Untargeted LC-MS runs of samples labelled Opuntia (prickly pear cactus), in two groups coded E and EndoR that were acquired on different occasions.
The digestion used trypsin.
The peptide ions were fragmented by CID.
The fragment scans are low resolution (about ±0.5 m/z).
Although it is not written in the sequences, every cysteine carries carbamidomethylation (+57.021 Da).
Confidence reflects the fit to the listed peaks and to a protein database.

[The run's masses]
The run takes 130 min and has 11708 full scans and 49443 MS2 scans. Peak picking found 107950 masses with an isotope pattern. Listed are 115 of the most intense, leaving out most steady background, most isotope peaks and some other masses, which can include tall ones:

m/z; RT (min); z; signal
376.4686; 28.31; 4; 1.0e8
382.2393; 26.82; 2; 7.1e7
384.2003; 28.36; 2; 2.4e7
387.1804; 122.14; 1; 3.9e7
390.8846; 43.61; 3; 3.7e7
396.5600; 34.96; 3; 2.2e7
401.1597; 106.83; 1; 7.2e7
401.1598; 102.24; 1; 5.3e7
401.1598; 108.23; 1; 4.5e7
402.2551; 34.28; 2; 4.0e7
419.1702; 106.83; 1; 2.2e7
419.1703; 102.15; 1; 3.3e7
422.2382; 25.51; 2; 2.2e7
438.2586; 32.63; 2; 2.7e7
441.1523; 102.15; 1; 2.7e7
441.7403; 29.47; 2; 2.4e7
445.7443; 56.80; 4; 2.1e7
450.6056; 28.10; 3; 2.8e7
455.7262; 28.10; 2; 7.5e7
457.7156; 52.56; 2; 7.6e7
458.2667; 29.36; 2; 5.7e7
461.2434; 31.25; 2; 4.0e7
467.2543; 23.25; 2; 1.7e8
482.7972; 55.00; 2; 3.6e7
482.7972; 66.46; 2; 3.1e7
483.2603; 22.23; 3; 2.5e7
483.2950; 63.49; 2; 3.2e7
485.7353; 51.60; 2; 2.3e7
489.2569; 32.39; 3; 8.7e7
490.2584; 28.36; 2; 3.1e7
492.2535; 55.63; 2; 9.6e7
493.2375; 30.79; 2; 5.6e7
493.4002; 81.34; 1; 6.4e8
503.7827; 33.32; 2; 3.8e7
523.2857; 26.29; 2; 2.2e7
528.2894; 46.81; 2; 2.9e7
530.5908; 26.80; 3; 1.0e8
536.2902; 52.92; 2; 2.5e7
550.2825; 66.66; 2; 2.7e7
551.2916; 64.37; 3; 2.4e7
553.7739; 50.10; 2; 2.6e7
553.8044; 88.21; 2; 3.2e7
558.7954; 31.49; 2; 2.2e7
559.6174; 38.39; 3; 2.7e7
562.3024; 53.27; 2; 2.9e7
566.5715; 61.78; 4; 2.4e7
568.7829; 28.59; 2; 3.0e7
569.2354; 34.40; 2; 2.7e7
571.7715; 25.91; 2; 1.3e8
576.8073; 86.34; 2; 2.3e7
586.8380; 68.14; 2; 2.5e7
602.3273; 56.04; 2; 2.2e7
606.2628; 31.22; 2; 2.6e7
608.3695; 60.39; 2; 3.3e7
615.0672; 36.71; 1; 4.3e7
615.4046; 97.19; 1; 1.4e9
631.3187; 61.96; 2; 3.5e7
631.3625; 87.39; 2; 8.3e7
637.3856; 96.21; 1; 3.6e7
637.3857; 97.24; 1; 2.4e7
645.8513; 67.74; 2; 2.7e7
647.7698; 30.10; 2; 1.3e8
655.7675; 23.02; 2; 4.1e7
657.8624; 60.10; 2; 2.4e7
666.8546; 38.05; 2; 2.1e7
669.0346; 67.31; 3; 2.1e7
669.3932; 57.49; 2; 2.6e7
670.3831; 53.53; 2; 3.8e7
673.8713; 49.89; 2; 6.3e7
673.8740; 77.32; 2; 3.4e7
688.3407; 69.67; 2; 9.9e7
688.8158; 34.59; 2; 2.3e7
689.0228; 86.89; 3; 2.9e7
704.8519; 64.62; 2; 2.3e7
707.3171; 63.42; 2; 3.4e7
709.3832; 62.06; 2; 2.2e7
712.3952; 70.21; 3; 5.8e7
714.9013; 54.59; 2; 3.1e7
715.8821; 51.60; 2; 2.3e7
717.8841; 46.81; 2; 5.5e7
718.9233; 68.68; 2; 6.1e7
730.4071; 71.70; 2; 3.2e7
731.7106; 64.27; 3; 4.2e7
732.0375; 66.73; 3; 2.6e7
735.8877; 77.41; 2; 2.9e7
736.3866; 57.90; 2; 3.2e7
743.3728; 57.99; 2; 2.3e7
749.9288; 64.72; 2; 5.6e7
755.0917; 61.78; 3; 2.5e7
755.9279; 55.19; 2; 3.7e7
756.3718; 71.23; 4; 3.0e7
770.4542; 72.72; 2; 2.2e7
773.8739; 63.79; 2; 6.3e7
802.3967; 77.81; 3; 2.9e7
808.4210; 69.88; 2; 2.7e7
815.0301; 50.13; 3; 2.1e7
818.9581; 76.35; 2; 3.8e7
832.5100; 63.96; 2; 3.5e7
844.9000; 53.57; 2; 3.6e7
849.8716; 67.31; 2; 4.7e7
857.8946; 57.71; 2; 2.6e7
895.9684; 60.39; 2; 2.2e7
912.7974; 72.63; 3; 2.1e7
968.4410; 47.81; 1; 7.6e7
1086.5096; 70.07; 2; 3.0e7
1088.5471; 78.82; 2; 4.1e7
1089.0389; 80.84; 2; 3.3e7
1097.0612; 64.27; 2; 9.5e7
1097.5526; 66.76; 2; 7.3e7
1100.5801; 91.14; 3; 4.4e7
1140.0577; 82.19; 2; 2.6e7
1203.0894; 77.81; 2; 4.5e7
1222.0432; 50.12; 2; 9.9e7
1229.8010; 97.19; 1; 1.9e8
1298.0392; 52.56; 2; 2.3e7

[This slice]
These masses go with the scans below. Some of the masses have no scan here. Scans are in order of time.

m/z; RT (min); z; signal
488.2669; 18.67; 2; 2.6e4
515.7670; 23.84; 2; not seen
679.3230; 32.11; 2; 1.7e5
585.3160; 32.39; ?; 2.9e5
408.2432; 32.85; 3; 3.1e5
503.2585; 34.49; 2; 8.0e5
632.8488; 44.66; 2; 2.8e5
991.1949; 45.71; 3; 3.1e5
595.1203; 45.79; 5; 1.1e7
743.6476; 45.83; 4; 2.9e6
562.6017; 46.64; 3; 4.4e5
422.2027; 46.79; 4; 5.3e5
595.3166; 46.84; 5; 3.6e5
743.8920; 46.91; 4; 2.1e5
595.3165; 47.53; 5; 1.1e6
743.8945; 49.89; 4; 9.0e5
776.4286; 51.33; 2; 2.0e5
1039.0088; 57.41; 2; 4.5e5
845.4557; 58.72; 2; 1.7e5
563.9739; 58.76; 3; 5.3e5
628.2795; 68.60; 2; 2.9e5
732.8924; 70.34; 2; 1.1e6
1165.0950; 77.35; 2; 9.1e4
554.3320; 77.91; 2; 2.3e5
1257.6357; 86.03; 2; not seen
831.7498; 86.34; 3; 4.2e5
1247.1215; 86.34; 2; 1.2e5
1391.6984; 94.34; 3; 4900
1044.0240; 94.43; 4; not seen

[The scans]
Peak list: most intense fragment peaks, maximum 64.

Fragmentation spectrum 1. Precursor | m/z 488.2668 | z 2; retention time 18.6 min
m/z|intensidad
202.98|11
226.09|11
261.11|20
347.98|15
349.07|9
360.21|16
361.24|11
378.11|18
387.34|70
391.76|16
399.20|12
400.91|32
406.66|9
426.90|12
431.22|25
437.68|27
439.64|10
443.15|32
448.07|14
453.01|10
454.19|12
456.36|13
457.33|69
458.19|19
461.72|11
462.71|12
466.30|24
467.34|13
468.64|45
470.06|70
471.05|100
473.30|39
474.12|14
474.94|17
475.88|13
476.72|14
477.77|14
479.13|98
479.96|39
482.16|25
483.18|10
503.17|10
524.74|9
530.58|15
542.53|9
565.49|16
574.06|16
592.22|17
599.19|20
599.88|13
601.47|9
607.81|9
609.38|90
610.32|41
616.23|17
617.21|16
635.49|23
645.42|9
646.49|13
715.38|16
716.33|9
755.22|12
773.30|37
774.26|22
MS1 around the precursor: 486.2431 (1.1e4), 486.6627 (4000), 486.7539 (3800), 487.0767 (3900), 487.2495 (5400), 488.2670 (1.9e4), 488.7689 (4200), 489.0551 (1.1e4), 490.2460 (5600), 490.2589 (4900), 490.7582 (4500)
Proposed peptides:
* TTYHLVNK (90%)
Identified fragments: b2 at 202.98, y2 at 261.11, y3 at 360.21, y6++ at 387.34, y4 at 473.30, y4 M+1 at 474.12, p-H2O++ at 479.13, b4 at 503.17, y5 at 610.32, b5 at 616.23, b6 at 715.38, b6 M+1 at 716.33, y6 at 773.30, y6 M+1 at 774.26

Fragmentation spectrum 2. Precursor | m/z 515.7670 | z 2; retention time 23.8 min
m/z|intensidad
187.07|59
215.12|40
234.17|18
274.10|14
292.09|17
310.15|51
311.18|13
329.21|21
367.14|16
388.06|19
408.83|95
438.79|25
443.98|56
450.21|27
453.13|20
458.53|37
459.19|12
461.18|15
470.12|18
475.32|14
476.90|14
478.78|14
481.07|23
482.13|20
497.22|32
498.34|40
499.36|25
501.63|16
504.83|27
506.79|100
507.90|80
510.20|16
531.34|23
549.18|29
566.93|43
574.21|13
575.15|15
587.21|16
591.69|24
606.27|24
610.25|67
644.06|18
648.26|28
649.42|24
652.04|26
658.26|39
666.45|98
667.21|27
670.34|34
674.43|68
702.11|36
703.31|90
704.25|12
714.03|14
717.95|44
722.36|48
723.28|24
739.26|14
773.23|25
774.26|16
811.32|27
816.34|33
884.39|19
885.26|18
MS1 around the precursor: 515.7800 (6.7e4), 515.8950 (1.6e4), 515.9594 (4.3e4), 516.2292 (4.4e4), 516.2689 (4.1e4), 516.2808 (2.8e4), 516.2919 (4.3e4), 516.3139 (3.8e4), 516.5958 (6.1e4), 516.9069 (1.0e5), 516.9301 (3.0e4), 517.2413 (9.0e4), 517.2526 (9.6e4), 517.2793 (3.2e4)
Proposed peptides:
* SGLADAQAAAR (90%)
Identified fragments: b4 at 329.21, y4 at 388.06, y9++ or b5 at 443.98, b6-H2O at 497.22, p-H2O++ at 506.79, y6 at 587.21, y7 at 702.11, y8 at 773.23, y8 M+1 at 774.26

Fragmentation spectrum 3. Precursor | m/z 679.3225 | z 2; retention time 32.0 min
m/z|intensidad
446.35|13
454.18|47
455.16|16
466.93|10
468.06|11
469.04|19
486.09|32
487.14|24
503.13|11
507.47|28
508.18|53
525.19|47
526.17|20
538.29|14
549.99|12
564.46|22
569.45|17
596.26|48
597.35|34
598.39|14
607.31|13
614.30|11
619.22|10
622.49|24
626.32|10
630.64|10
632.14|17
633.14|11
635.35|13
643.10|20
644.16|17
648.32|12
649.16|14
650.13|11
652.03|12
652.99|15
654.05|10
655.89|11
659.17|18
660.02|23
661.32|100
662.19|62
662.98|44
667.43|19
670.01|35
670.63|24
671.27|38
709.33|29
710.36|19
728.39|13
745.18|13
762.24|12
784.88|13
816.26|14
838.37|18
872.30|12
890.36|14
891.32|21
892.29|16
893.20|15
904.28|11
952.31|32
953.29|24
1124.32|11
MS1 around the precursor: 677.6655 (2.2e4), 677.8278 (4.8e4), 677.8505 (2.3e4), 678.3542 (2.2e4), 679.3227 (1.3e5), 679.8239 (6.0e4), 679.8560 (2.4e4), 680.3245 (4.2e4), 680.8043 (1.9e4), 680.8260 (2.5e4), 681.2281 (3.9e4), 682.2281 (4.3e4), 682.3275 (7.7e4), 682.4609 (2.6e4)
Proposed peptides:
* YGGGANELAAGYSK (99%)
Identified fragments: y4 at 454.18, y4 M+1 at 455.16, b6-NH3 at 503.13, y5-NH3 at 508.18, y5 at 525.19, y5 M+1 at 526.17, y12++ at 569.45, y6 at 596.26, b7-NH3 at 632.14, b7 at 649.16, p-H2O++ at 670.01, p-NH3++ at 671.27, y7 at 709.33, b8 at 762.24, b9-NH3 at 816.26, y8 at 838.37, b10 at 904.28, y9 at 952.31, y9 M+1 at 953.29

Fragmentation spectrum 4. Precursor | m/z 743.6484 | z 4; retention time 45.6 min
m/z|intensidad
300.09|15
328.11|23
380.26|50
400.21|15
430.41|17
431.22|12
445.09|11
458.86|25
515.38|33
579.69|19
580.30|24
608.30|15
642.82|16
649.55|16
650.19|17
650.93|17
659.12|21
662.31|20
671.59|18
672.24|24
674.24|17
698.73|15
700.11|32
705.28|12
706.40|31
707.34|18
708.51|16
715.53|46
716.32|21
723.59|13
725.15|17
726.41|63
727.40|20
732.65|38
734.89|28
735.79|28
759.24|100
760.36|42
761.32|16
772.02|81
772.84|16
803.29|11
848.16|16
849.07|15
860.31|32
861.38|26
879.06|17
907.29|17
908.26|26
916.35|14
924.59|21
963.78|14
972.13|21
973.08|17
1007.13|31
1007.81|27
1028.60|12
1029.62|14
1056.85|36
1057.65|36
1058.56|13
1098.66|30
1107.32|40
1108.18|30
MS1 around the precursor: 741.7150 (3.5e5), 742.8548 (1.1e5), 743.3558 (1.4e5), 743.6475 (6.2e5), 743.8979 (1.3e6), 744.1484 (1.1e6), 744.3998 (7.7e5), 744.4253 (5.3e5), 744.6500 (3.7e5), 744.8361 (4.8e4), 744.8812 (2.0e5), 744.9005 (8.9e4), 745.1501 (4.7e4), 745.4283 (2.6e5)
Proposed peptides:
* SLNDHHVLLEGTLLKPNMVTPGSENKK (99%)
Identified fragments: y7++ at 380.26, b8++ at 458.86, b11++ at 608.30, b12++ at 659.12, y6 at 662.31, b13-H2O++ or y13-H2O++ at 706.40, y13++ or b13++ at 715.53, y7 at 759.24, y7 M+1 at 760.36, y14++ or b14++ at 772.02, b7 at 803.29, y8 at 860.31, y16++ at 879.06, b8 at 916.35, y18++ at 972.13, b18++ at 1007.13, y19++ at 1028.60, b9 at 1029.62, b19++ at 1056.85, b20++ at 1107.32

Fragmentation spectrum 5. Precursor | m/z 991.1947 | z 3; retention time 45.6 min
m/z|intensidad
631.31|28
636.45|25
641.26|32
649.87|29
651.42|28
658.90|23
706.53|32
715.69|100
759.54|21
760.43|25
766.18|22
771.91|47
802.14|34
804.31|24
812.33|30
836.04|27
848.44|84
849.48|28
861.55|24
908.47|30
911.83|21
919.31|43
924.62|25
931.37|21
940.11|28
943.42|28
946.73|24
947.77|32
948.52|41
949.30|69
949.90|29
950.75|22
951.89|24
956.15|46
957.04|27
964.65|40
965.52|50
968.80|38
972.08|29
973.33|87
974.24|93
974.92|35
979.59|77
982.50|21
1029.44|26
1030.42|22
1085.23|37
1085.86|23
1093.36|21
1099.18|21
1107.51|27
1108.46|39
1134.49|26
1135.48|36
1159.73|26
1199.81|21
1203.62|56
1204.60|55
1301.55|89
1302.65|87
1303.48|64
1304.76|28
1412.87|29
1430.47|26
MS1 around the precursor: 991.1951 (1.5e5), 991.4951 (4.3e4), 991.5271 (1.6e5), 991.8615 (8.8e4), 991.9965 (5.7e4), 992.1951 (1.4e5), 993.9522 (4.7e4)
The same neutral mass as scan 4, in a different charge state and at about the same time. Recurring here: that scan's b9, b12++, b20++, y7 and y18++.
Proposed peptides:
* SLNDHHVLLEGTLLKPNMVTPGSENKK (90%)
Identified fragments: y12++ at 651.42, b12++ at 658.90, y13++ or b13++ at 715.69, y7 at 759.54, y14++ or b14++ at 771.91, b15++ at 836.04, y23+++ at 848.44, y25+++ at 924.62, y18++ at 972.08, b9 at 1029.44, b9 M+1 at 1030.42, y20++ at 1085.23, b20++ at 1107.51, y21++ at 1134.49, y22++ at 1203.62, y12 at 1301.55, y12 M+1 at 1302.65

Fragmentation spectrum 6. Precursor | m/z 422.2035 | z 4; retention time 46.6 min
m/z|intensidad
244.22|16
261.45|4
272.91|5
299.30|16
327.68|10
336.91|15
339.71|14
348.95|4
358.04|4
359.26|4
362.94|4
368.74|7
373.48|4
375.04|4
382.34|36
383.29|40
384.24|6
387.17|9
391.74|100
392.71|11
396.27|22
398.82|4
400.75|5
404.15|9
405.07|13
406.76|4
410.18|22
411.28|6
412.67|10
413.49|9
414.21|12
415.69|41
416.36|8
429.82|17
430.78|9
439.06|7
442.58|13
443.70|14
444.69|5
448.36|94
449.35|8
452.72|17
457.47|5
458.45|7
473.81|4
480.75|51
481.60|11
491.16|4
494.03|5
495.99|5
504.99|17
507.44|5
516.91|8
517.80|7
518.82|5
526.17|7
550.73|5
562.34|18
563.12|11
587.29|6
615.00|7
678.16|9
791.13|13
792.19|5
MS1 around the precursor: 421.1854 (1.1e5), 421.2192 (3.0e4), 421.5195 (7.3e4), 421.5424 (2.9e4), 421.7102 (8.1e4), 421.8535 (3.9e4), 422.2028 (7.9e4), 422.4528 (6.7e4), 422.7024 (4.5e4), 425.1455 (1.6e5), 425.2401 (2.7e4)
Proposed peptides:
* MHYMDLIQNHIDR (98%)
Identified fragments: y7+++ at 299.30, y5++ at 327.68, b5++ at 339.71, b6-H2O++ at 387.17, y6++ at 391.74, b6++ at 396.27, a3 at 404.15, b3-H2O at 414.21, b7-H2O++ at 443.70, y7++ at 448.36, b7++ at 452.72, y8++ at 504.99, b8++ at 516.91, y9++ at 562.34, b5 at 678.16, b6 at 791.13, b6 M+1 at 792.19

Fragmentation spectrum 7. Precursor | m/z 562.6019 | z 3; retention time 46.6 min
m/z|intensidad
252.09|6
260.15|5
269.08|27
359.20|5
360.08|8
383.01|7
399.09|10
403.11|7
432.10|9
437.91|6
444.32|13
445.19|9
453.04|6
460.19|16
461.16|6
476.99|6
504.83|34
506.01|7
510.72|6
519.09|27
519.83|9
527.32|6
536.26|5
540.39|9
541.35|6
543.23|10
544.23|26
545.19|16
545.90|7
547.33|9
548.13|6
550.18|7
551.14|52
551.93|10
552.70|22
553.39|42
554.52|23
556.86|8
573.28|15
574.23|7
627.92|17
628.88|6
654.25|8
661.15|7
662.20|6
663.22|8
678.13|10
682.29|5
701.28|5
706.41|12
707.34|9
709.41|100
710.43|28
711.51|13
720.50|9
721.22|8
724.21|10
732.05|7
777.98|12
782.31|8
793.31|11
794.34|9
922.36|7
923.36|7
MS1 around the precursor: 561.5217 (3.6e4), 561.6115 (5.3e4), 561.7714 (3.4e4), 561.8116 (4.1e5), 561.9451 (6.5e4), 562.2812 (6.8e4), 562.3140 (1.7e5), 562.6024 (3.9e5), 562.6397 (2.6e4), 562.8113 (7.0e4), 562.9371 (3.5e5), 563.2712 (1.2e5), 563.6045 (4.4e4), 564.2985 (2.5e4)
Proposed peptides:
* MHYMDLIQNHIDR (99%)
Identified fragments: b2 at 269.08, y3 at 403.11, b3 at 432.10, y8++ or b12+++ at 504.83, y12+++ at 519.09, y4 at 540.39, y9-H2O++ at 553.39, p-H2O+++ at 556.86, y10++ at 627.92, y5 at 654.25, b5 at 678.13, y11++ at 709.41, y12++ at 777.98, y6 at 782.31

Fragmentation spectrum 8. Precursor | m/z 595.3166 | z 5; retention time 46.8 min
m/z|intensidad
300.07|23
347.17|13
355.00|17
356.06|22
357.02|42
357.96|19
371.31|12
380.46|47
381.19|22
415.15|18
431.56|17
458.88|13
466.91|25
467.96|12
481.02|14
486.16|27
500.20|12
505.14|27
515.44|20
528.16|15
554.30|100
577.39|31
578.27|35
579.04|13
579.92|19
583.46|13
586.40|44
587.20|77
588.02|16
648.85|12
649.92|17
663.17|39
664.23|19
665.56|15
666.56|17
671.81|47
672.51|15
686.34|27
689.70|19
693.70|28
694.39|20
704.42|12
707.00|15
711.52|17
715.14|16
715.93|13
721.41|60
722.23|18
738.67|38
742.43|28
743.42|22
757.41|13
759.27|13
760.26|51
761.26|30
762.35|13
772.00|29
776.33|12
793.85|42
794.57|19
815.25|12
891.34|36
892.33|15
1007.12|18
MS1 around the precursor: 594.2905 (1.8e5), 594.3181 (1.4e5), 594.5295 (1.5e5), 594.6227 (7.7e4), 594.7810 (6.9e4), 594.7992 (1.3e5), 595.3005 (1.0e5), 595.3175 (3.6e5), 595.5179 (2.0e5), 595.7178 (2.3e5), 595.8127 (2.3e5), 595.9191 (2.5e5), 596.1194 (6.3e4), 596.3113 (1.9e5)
Proposed peptides:
* SLNDHHVLLEGTLLKPNMVTPGSEN[Deamidated]KK (65%)
* SLNDHHVLLEGTLLKPN[Deamidated]MVTPGSENKK (5%)
These differ only in where the modification sits.
Identified fragments (top candidate): b8++ at 458.88, b10++ at 579.92, y6 at 663.17, y6 M+1 at 664.23, b18+++ at 671.81, b6 at 704.42, b20+++ at 738.67, y7 at 760.26, y7 M+1 at 761.26, b14++ at 772.00, b18++ at 1007.12

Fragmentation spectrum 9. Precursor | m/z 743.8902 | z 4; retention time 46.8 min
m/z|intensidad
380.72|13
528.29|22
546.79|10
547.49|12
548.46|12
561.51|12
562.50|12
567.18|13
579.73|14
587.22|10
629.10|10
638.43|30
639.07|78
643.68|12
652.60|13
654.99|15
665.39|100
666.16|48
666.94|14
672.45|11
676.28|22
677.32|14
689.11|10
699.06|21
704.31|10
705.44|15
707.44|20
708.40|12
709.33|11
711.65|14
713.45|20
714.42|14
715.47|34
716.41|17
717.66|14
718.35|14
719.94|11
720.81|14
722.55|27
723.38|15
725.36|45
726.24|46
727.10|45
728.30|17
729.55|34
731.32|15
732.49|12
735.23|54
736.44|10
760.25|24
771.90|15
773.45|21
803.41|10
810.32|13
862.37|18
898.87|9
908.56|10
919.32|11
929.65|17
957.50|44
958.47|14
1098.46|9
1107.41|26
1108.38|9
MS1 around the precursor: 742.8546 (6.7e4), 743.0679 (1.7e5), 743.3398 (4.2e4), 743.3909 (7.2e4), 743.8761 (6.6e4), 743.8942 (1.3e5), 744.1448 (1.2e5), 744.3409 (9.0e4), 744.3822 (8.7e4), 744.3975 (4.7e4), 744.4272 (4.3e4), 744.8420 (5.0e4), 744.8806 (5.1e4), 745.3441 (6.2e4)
Proposed peptides: unassigned

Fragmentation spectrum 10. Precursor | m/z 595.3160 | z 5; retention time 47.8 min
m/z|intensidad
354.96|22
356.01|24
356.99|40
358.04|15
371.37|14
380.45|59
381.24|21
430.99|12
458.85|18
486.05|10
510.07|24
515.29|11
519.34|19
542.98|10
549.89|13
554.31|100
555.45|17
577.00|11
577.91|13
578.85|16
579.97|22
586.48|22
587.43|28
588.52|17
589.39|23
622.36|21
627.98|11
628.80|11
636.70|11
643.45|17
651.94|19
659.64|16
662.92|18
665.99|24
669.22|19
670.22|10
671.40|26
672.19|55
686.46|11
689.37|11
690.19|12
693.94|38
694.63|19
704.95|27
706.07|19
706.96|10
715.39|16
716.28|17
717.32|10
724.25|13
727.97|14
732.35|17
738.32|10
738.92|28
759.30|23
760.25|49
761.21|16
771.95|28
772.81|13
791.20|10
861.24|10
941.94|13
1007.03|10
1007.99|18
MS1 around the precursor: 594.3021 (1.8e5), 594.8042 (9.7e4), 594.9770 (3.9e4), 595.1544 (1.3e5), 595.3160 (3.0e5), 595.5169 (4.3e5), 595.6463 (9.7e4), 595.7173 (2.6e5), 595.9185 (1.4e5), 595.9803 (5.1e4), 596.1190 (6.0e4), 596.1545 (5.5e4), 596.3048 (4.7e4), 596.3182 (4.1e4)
Proposed peptides:
* SLNDHHVLLEGTLLKPNMVTPGSEN[Deamidated]KK (80%)
Identified fragments: b8++ at 458.85, y4 at 519.34, b10++ at 579.97, b13++ at 715.39, y7 at 760.25, y7 M+1 at 761.21, b14++ at 771.95, y8 at 861.24, b18++ at 1007.03

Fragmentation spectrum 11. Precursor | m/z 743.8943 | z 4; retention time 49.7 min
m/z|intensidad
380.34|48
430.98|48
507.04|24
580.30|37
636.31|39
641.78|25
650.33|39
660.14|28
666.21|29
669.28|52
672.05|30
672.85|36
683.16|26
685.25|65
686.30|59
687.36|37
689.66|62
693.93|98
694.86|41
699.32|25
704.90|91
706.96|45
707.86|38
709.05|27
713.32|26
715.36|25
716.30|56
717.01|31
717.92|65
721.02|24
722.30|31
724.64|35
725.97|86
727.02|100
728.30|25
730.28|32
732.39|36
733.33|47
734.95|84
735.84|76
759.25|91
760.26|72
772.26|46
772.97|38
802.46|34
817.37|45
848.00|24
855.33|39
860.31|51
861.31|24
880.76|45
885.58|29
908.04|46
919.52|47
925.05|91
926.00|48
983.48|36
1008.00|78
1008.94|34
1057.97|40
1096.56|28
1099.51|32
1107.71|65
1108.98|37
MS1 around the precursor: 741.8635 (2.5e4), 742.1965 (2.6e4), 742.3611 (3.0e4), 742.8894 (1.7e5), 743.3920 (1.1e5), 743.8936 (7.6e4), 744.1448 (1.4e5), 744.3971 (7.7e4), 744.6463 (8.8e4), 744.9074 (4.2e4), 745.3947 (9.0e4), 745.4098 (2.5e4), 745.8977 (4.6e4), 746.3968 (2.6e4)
Proposed peptides:
* SLNDHHVLLEGTLLKPN[Deamidated]MVTPGSENKK (15%)
* SLNDHHVLLEGTLLKPNMVTPGSEN[Deamidated]KK (10%)
* SLN[Deamidated]DHHVLLEGTLLKPNMVTPGSENKK (5%)
These differ only in where the modification sits.
Identified fragments (top candidate): b13++ at 715.36, y13++ at 716.30, y7 at 759.25, b14++ or y14++ at 772.26, y8 at 860.31, y8 M+1 at 861.31, y17++ at 908.04, b20++ at 1107.71

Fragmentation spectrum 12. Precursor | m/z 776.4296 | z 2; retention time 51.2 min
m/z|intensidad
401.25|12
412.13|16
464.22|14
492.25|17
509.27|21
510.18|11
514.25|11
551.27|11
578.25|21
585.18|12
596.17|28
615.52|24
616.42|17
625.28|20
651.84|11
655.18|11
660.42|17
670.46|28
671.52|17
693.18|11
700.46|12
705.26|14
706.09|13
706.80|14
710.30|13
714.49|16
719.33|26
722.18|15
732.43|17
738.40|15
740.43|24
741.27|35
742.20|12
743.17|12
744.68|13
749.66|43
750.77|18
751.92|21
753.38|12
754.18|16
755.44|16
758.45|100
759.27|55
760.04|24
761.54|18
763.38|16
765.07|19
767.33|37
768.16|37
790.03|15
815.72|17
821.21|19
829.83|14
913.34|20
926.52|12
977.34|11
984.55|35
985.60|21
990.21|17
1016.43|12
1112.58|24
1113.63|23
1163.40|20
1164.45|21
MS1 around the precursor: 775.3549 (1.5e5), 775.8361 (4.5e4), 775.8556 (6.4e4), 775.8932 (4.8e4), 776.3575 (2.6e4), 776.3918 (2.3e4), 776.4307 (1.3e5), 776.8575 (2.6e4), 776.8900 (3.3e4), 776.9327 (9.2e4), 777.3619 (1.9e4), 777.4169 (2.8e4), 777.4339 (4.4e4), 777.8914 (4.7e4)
Proposed peptides:
* PENVQAAQEALLIR (99%)
Identified fragments: y3 at 401.25, a4 at 412.13, y4 at 514.25, b5-NH3 at 551.27, y5 at 585.18, b7 at 710.30, y6 at 714.49, p-H2O++ at 767.33, y8 at 913.34, y9 at 984.55, y9 M+1 at 985.60, y10 at 1112.58

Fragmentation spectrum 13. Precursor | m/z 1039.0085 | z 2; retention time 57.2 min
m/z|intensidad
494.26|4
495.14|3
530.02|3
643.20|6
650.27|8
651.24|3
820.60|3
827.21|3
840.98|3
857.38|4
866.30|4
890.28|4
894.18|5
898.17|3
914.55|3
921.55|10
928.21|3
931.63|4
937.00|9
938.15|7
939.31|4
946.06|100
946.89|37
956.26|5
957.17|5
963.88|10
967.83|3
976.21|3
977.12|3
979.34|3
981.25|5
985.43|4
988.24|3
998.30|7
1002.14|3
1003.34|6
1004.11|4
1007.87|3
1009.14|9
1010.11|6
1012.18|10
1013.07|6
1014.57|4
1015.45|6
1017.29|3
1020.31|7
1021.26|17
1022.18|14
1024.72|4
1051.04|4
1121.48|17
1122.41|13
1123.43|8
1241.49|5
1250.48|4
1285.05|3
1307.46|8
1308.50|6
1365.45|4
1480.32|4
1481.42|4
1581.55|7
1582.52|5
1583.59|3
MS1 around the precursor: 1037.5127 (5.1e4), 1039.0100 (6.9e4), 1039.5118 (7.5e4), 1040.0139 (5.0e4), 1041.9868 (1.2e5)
Proposed peptides:
* SVPLVTDDEPSATDGVATFR (99%)
Identified fragments: y4 at 494.26, y6 at 650.27, y6 M+1 at 651.24, b8 at 827.21, y8 at 866.30, y18-H2O++ at 937.00, y18++ at 946.06, b9 at 956.26, y11 at 1121.48, y12 at 1250.48, y13 at 1365.45, y15 at 1581.55, y15 M+1 at 1582.52, b16 at 1583.59

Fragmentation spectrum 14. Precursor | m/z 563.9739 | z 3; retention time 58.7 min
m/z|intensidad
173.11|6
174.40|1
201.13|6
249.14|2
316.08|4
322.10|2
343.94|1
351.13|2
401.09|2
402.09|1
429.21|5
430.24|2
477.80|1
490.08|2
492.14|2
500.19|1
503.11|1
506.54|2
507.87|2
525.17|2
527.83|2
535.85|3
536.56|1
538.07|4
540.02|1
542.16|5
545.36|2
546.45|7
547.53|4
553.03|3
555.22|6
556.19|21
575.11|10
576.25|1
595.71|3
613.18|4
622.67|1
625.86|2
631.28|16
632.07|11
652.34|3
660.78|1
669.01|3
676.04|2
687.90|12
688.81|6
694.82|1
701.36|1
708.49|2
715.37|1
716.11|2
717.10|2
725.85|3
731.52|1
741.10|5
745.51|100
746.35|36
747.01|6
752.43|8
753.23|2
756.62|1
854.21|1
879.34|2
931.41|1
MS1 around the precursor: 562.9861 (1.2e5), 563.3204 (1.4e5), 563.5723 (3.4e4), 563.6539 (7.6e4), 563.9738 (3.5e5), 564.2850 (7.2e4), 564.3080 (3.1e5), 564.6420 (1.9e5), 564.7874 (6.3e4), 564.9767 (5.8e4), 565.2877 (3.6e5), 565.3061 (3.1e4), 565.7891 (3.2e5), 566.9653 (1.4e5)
Proposed peptides:
* SLDIIGFGTGPDLEKK (90%)
Identified fragments: a2 at 173.11, b2 at 201.13, b3 at 316.08, b4 at 429.21, b5 at 542.16, y10++ at 546.45, y11++ at 575.11, y12++ at 631.28, y13++ at 687.90, b14++ at 708.49, y14++ at 745.51

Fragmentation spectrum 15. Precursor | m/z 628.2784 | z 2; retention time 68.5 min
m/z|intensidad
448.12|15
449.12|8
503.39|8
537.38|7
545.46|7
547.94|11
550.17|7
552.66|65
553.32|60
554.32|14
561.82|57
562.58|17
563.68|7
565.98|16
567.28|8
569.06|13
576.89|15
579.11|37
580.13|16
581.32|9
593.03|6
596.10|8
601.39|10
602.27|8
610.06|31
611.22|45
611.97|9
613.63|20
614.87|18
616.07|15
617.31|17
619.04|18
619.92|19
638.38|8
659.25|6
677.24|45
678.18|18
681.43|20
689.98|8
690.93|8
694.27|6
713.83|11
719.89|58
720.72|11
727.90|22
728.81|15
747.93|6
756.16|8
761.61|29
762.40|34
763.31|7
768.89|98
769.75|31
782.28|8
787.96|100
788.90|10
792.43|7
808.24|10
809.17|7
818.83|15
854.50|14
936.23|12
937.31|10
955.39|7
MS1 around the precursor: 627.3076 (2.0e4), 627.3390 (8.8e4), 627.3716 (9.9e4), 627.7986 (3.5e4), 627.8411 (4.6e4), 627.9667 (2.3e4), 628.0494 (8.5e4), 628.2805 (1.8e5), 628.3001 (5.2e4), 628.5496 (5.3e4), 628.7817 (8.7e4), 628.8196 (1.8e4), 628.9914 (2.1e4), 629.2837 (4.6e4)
Proposed peptides:
* FTAEDIMQSVD (90%)
Identified fragments: y4 at 448.12, y5 at 579.11, y5 M+1 at 580.13, b6-H2O at 659.25, b6 at 677.24, b6 M+1 at 678.18, b7 at 808.24, y8 or b8 at 936.23

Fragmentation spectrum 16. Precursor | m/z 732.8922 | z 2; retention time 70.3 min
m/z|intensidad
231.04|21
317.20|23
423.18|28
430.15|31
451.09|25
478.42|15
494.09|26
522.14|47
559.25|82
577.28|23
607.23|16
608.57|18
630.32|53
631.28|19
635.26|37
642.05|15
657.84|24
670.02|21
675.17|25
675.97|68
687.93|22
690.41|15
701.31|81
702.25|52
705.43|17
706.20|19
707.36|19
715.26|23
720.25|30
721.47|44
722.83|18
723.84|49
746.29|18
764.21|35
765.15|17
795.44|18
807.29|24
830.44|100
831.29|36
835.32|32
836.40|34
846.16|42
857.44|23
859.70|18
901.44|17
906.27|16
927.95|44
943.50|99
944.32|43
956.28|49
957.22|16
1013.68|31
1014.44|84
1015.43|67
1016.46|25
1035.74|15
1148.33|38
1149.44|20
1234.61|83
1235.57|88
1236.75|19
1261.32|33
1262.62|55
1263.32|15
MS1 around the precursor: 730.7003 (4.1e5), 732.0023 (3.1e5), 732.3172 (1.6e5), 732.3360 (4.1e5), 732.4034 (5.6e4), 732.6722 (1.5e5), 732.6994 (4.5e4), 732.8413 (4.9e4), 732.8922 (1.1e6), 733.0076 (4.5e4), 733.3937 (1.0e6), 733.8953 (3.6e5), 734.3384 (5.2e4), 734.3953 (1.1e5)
Proposed peptides:
* MVGYALEAAEILGK (99%)
Identified fragments: b2 at 231.04, y3 at 317.20, a4 at 423.18, y4 at 430.15, b4 at 451.09, a5 at 494.09, b5 at 522.14, y5 at 559.25, a6 at 607.23, y6 at 630.32, y6 M+1 at 631.28, b6 at 635.26, y7 at 701.31, p-H2O++ at 723.84, b7-H2O at 746.29, b7 at 764.21, b7 M+1 at 765.15, a8 at 807.29, y8 at 830.44, y8 M+1 at 831.29, b8 at 835.32, b9 at 906.27, y9 at 943.50, y9 M+1 at 944.32, y10 at 1014.44, y10 M+1 at 1015.43, b11 at 1148.33, b11 M+1 at 1149.44, y12 at 1234.61

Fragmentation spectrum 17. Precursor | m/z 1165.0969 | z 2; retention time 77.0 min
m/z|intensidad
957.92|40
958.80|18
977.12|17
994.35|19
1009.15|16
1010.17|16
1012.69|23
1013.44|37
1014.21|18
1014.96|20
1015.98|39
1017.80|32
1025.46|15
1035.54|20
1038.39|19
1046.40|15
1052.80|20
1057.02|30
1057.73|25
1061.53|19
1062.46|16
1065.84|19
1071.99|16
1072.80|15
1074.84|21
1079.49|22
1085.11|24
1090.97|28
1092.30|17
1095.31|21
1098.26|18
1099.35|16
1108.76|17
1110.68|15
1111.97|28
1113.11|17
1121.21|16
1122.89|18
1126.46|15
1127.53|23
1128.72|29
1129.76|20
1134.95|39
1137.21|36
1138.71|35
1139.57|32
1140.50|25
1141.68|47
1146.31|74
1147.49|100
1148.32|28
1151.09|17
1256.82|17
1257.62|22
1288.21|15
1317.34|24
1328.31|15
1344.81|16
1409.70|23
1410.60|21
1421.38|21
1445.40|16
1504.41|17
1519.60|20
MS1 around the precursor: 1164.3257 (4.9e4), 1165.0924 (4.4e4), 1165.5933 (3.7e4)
Proposed peptides:
* VVITGTGVVSVFGNDPDVFYDK with an M+1 precursor (40%)
Identified fragments: y19++ at 1009.15, b11 at 1012.69, b12-H2O at 1141.68

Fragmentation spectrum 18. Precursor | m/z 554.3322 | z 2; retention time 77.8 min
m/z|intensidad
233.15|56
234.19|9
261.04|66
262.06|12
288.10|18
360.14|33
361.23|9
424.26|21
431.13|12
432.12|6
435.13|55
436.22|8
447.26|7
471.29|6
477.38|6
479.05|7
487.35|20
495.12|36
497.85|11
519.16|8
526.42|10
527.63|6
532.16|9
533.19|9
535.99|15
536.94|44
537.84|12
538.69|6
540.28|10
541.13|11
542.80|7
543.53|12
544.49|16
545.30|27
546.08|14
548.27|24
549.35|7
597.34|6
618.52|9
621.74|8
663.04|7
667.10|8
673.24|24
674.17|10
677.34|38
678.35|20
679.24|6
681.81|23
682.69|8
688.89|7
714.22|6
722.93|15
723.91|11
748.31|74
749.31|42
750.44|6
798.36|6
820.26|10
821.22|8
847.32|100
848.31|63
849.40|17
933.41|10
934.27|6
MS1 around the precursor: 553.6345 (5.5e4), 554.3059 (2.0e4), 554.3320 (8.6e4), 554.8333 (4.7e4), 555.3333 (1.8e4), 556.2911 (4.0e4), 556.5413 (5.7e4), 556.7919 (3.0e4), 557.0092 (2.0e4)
Proposed peptides:
* LFVAELFLR (99%)
Identified fragments: a2 at 233.15, b2 at 261.04, y2 at 288.10, b3 at 360.14, b3 M+1 at 361.23, y7++ at 424.26, b4 at 431.13, y3 at 435.13, y3 M+1 at 436.22, y8++ at 497.85, p-H2O++ at 545.30, y4 at 548.27, y4 M+1 at 549.35, b6 at 673.24, b6 M+1 at 674.17, y5 at 677.34, y5 M+1 at 678.35, y6 at 748.31, y6 M+1 at 749.31, b7 at 820.26, y7 at 847.32, y7 M+1 at 848.31, b8 at 933.41, b8 M+1 at 934.27

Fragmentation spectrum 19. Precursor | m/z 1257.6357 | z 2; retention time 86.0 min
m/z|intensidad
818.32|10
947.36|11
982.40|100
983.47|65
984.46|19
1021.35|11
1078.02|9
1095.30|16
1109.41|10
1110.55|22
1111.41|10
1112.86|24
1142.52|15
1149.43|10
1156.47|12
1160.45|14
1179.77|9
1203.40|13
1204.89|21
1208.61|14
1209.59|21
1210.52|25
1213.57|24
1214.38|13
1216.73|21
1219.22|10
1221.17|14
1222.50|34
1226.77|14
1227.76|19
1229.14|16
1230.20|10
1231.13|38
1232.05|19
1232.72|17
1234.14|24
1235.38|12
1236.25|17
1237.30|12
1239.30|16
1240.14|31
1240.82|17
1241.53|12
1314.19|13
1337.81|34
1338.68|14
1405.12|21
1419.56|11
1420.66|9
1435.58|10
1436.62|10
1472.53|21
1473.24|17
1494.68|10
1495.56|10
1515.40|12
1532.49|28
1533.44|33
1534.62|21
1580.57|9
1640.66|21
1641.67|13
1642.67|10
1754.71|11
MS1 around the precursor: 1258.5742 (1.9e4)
Proposed peptides:
* VSSTETGVIFGNIVYETSNVLER (90%)
Identified fragments: y7 at 818.32, y8 at 947.36, b10 at 1021.35, y9 at 1110.55, y9 M+1 at 1111.41, y10 at 1209.59, y12 at 1436.62, y14 at 1640.66, y14 M+1 at 1641.67

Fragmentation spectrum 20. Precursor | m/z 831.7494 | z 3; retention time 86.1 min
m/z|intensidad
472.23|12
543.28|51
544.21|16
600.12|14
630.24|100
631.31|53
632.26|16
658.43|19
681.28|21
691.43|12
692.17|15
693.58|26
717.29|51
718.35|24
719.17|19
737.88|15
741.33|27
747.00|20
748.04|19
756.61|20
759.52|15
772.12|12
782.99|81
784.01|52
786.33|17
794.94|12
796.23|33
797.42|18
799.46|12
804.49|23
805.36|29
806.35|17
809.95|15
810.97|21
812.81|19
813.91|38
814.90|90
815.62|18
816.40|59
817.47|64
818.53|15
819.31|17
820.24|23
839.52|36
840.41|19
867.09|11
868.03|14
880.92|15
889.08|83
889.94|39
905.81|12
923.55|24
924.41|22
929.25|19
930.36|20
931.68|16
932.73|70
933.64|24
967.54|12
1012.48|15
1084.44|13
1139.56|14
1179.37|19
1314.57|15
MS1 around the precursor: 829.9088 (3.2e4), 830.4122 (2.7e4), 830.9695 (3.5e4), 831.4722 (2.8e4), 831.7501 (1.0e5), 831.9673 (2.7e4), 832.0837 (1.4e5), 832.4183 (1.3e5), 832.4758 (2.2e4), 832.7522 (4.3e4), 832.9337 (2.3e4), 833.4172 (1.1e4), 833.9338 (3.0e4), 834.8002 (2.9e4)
Proposed peptides:
* ITQQEFTEMAWQAIVSSPEVAK (99%)
Identified fragments: y5 at 543.28, y5 M+1 at 544.21, b5 at 600.12, y6 at 630.24, y6 M+1 at 631.31, y13++ at 693.58, y7 at 717.29, y7 M+1 at 718.35, b13++ at 782.99, y8 at 816.40, b14++ at 839.52, b15++ at 889.08, b16-H2O++ at 923.55, b16++ at 932.73, y18++ at 1012.48, b10 at 1179.37, y12 at 1314.57

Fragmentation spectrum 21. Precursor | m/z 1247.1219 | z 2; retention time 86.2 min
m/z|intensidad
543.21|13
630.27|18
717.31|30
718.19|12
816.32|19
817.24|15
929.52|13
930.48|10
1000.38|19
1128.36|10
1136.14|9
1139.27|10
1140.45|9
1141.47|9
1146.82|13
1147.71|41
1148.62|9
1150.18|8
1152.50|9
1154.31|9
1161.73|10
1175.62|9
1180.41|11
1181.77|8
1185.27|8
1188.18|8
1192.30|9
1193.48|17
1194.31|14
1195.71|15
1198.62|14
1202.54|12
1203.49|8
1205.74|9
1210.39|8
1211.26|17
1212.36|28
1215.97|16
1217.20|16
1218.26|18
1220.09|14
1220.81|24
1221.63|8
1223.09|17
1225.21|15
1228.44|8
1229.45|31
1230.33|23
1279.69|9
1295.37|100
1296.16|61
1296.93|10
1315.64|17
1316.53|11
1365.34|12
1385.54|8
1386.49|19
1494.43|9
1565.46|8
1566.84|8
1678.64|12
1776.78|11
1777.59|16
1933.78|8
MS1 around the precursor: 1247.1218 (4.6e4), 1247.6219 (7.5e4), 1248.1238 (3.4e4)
The same neutral mass as scan 20, at another charge and at about the same time. The peaks in common include scan 20's y5, y6, y7 and y8.
Proposed peptides:
* ITQQEFTEMAWQAIVSSPEVAK (90%)
Identified fragments: y5 at 543.21, y6 at 630.27, y7 at 717.31, y7 M+1 at 718.19, y8 at 816.32, y9 at 929.52, y10 at 1000.38, y11 at 1128.36, b11 at 1365.34, y13 at 1385.54, b15 at 1776.78, b17-NH3 at 1933.78

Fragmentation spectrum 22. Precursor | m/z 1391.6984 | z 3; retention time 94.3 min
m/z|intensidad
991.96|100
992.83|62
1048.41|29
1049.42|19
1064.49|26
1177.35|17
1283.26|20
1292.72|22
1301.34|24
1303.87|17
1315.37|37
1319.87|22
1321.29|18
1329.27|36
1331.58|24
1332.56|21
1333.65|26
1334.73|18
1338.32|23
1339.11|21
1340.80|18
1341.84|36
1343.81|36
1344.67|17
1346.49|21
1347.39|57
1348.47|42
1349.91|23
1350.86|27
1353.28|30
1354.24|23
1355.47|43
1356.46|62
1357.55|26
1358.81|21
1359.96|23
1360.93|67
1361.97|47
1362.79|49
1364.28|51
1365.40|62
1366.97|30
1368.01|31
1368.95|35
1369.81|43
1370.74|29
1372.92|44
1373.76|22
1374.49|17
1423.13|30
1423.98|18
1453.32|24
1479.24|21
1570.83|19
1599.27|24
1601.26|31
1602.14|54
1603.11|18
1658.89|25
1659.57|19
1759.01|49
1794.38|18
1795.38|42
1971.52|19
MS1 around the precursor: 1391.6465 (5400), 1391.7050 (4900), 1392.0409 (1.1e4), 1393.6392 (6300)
Proposed peptides:
* VEINEASNNPQALLLEAVHSAGYYGALGNSLMAQEATLGR with an M+1 precursor (50%)
Identified fragments: b24++ at 1292.72, y38+++ at 1315.37, b25++ at 1321.29, b26++ at 1356.46, y28++ at 1453.32, y16-H2O at 1570.83, b31++ at 1599.27, y31++ at 1601.26, y34++ at 1759.01, y35++ at 1794.38

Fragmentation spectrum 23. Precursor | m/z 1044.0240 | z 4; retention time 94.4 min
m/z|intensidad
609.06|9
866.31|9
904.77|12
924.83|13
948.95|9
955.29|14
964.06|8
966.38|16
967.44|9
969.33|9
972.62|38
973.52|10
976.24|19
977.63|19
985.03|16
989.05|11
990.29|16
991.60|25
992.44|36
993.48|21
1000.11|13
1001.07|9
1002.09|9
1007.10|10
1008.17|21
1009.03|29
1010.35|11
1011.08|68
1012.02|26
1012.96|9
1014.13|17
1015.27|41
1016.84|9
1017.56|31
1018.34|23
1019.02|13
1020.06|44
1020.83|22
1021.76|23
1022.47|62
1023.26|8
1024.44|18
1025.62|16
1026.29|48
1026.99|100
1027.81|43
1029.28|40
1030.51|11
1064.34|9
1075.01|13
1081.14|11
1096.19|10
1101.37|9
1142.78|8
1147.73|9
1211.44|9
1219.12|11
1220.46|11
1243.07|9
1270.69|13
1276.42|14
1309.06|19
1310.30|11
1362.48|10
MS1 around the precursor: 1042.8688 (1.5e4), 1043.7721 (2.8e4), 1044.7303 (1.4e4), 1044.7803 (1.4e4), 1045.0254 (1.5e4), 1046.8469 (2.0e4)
Proposed peptides: no peptide assigned

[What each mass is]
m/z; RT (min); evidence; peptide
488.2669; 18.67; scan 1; TTYHLVNK
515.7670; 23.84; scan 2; SGLADAQAAAR
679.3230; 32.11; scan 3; YGGGANELAAGYSK
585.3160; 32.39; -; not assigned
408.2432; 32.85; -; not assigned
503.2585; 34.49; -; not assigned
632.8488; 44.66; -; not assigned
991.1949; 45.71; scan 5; SLNDHHVLLEGTLLKPNMVTPGSENKK
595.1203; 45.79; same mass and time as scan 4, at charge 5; SLNDHHVLLEGTLLKPNMVTPGSENKK
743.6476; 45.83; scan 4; SLNDHHVLLEGTLLKPNMVTPGSENKK
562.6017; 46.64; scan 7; MHYMDLIQNHIDR
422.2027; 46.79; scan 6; MHYMDLIQNHIDR
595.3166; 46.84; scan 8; SLNDHHVLLEGTLLKPNMVTPGSEN[Deamidated]KK (uncertain)
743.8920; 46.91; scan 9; not assigned
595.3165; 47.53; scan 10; SLNDHHVLLEGTLLKPNMVTPGSEN[Deamidated]KK (uncertain)
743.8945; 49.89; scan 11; SLNDHHVLLEGTLLKPN[Deamidated]MVTPGSENKK (only a guess)
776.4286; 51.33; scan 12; PENVQAAQEALLIR
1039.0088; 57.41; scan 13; SVPLVTDDEPSATDGVATFR
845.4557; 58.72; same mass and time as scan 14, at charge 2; SLDIIGFGTGPDLEKK
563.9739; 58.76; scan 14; SLDIIGFGTGPDLEKK
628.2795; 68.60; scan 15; FTAEDIMQSVD
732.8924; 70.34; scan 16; MVGYALEAAEILGK
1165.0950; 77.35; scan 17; VVITGTGVVSVFGNDPDVFYDK with an M+1 precursor (only a guess)
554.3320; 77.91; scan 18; LFVAELFLR
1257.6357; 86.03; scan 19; VSSTETGVIFGNIVYETSNVLER
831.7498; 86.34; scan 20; ITQQEFTEMAWQAIVSSPEVAK
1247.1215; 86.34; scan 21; ITQQEFTEMAWQAIVSSPEVAK
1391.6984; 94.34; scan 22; VEINEASNNPQALLLEAVHSAGYYGALGNSLMAQEATLGR with an M+1 precursor (only a guess)
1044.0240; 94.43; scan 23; not assigned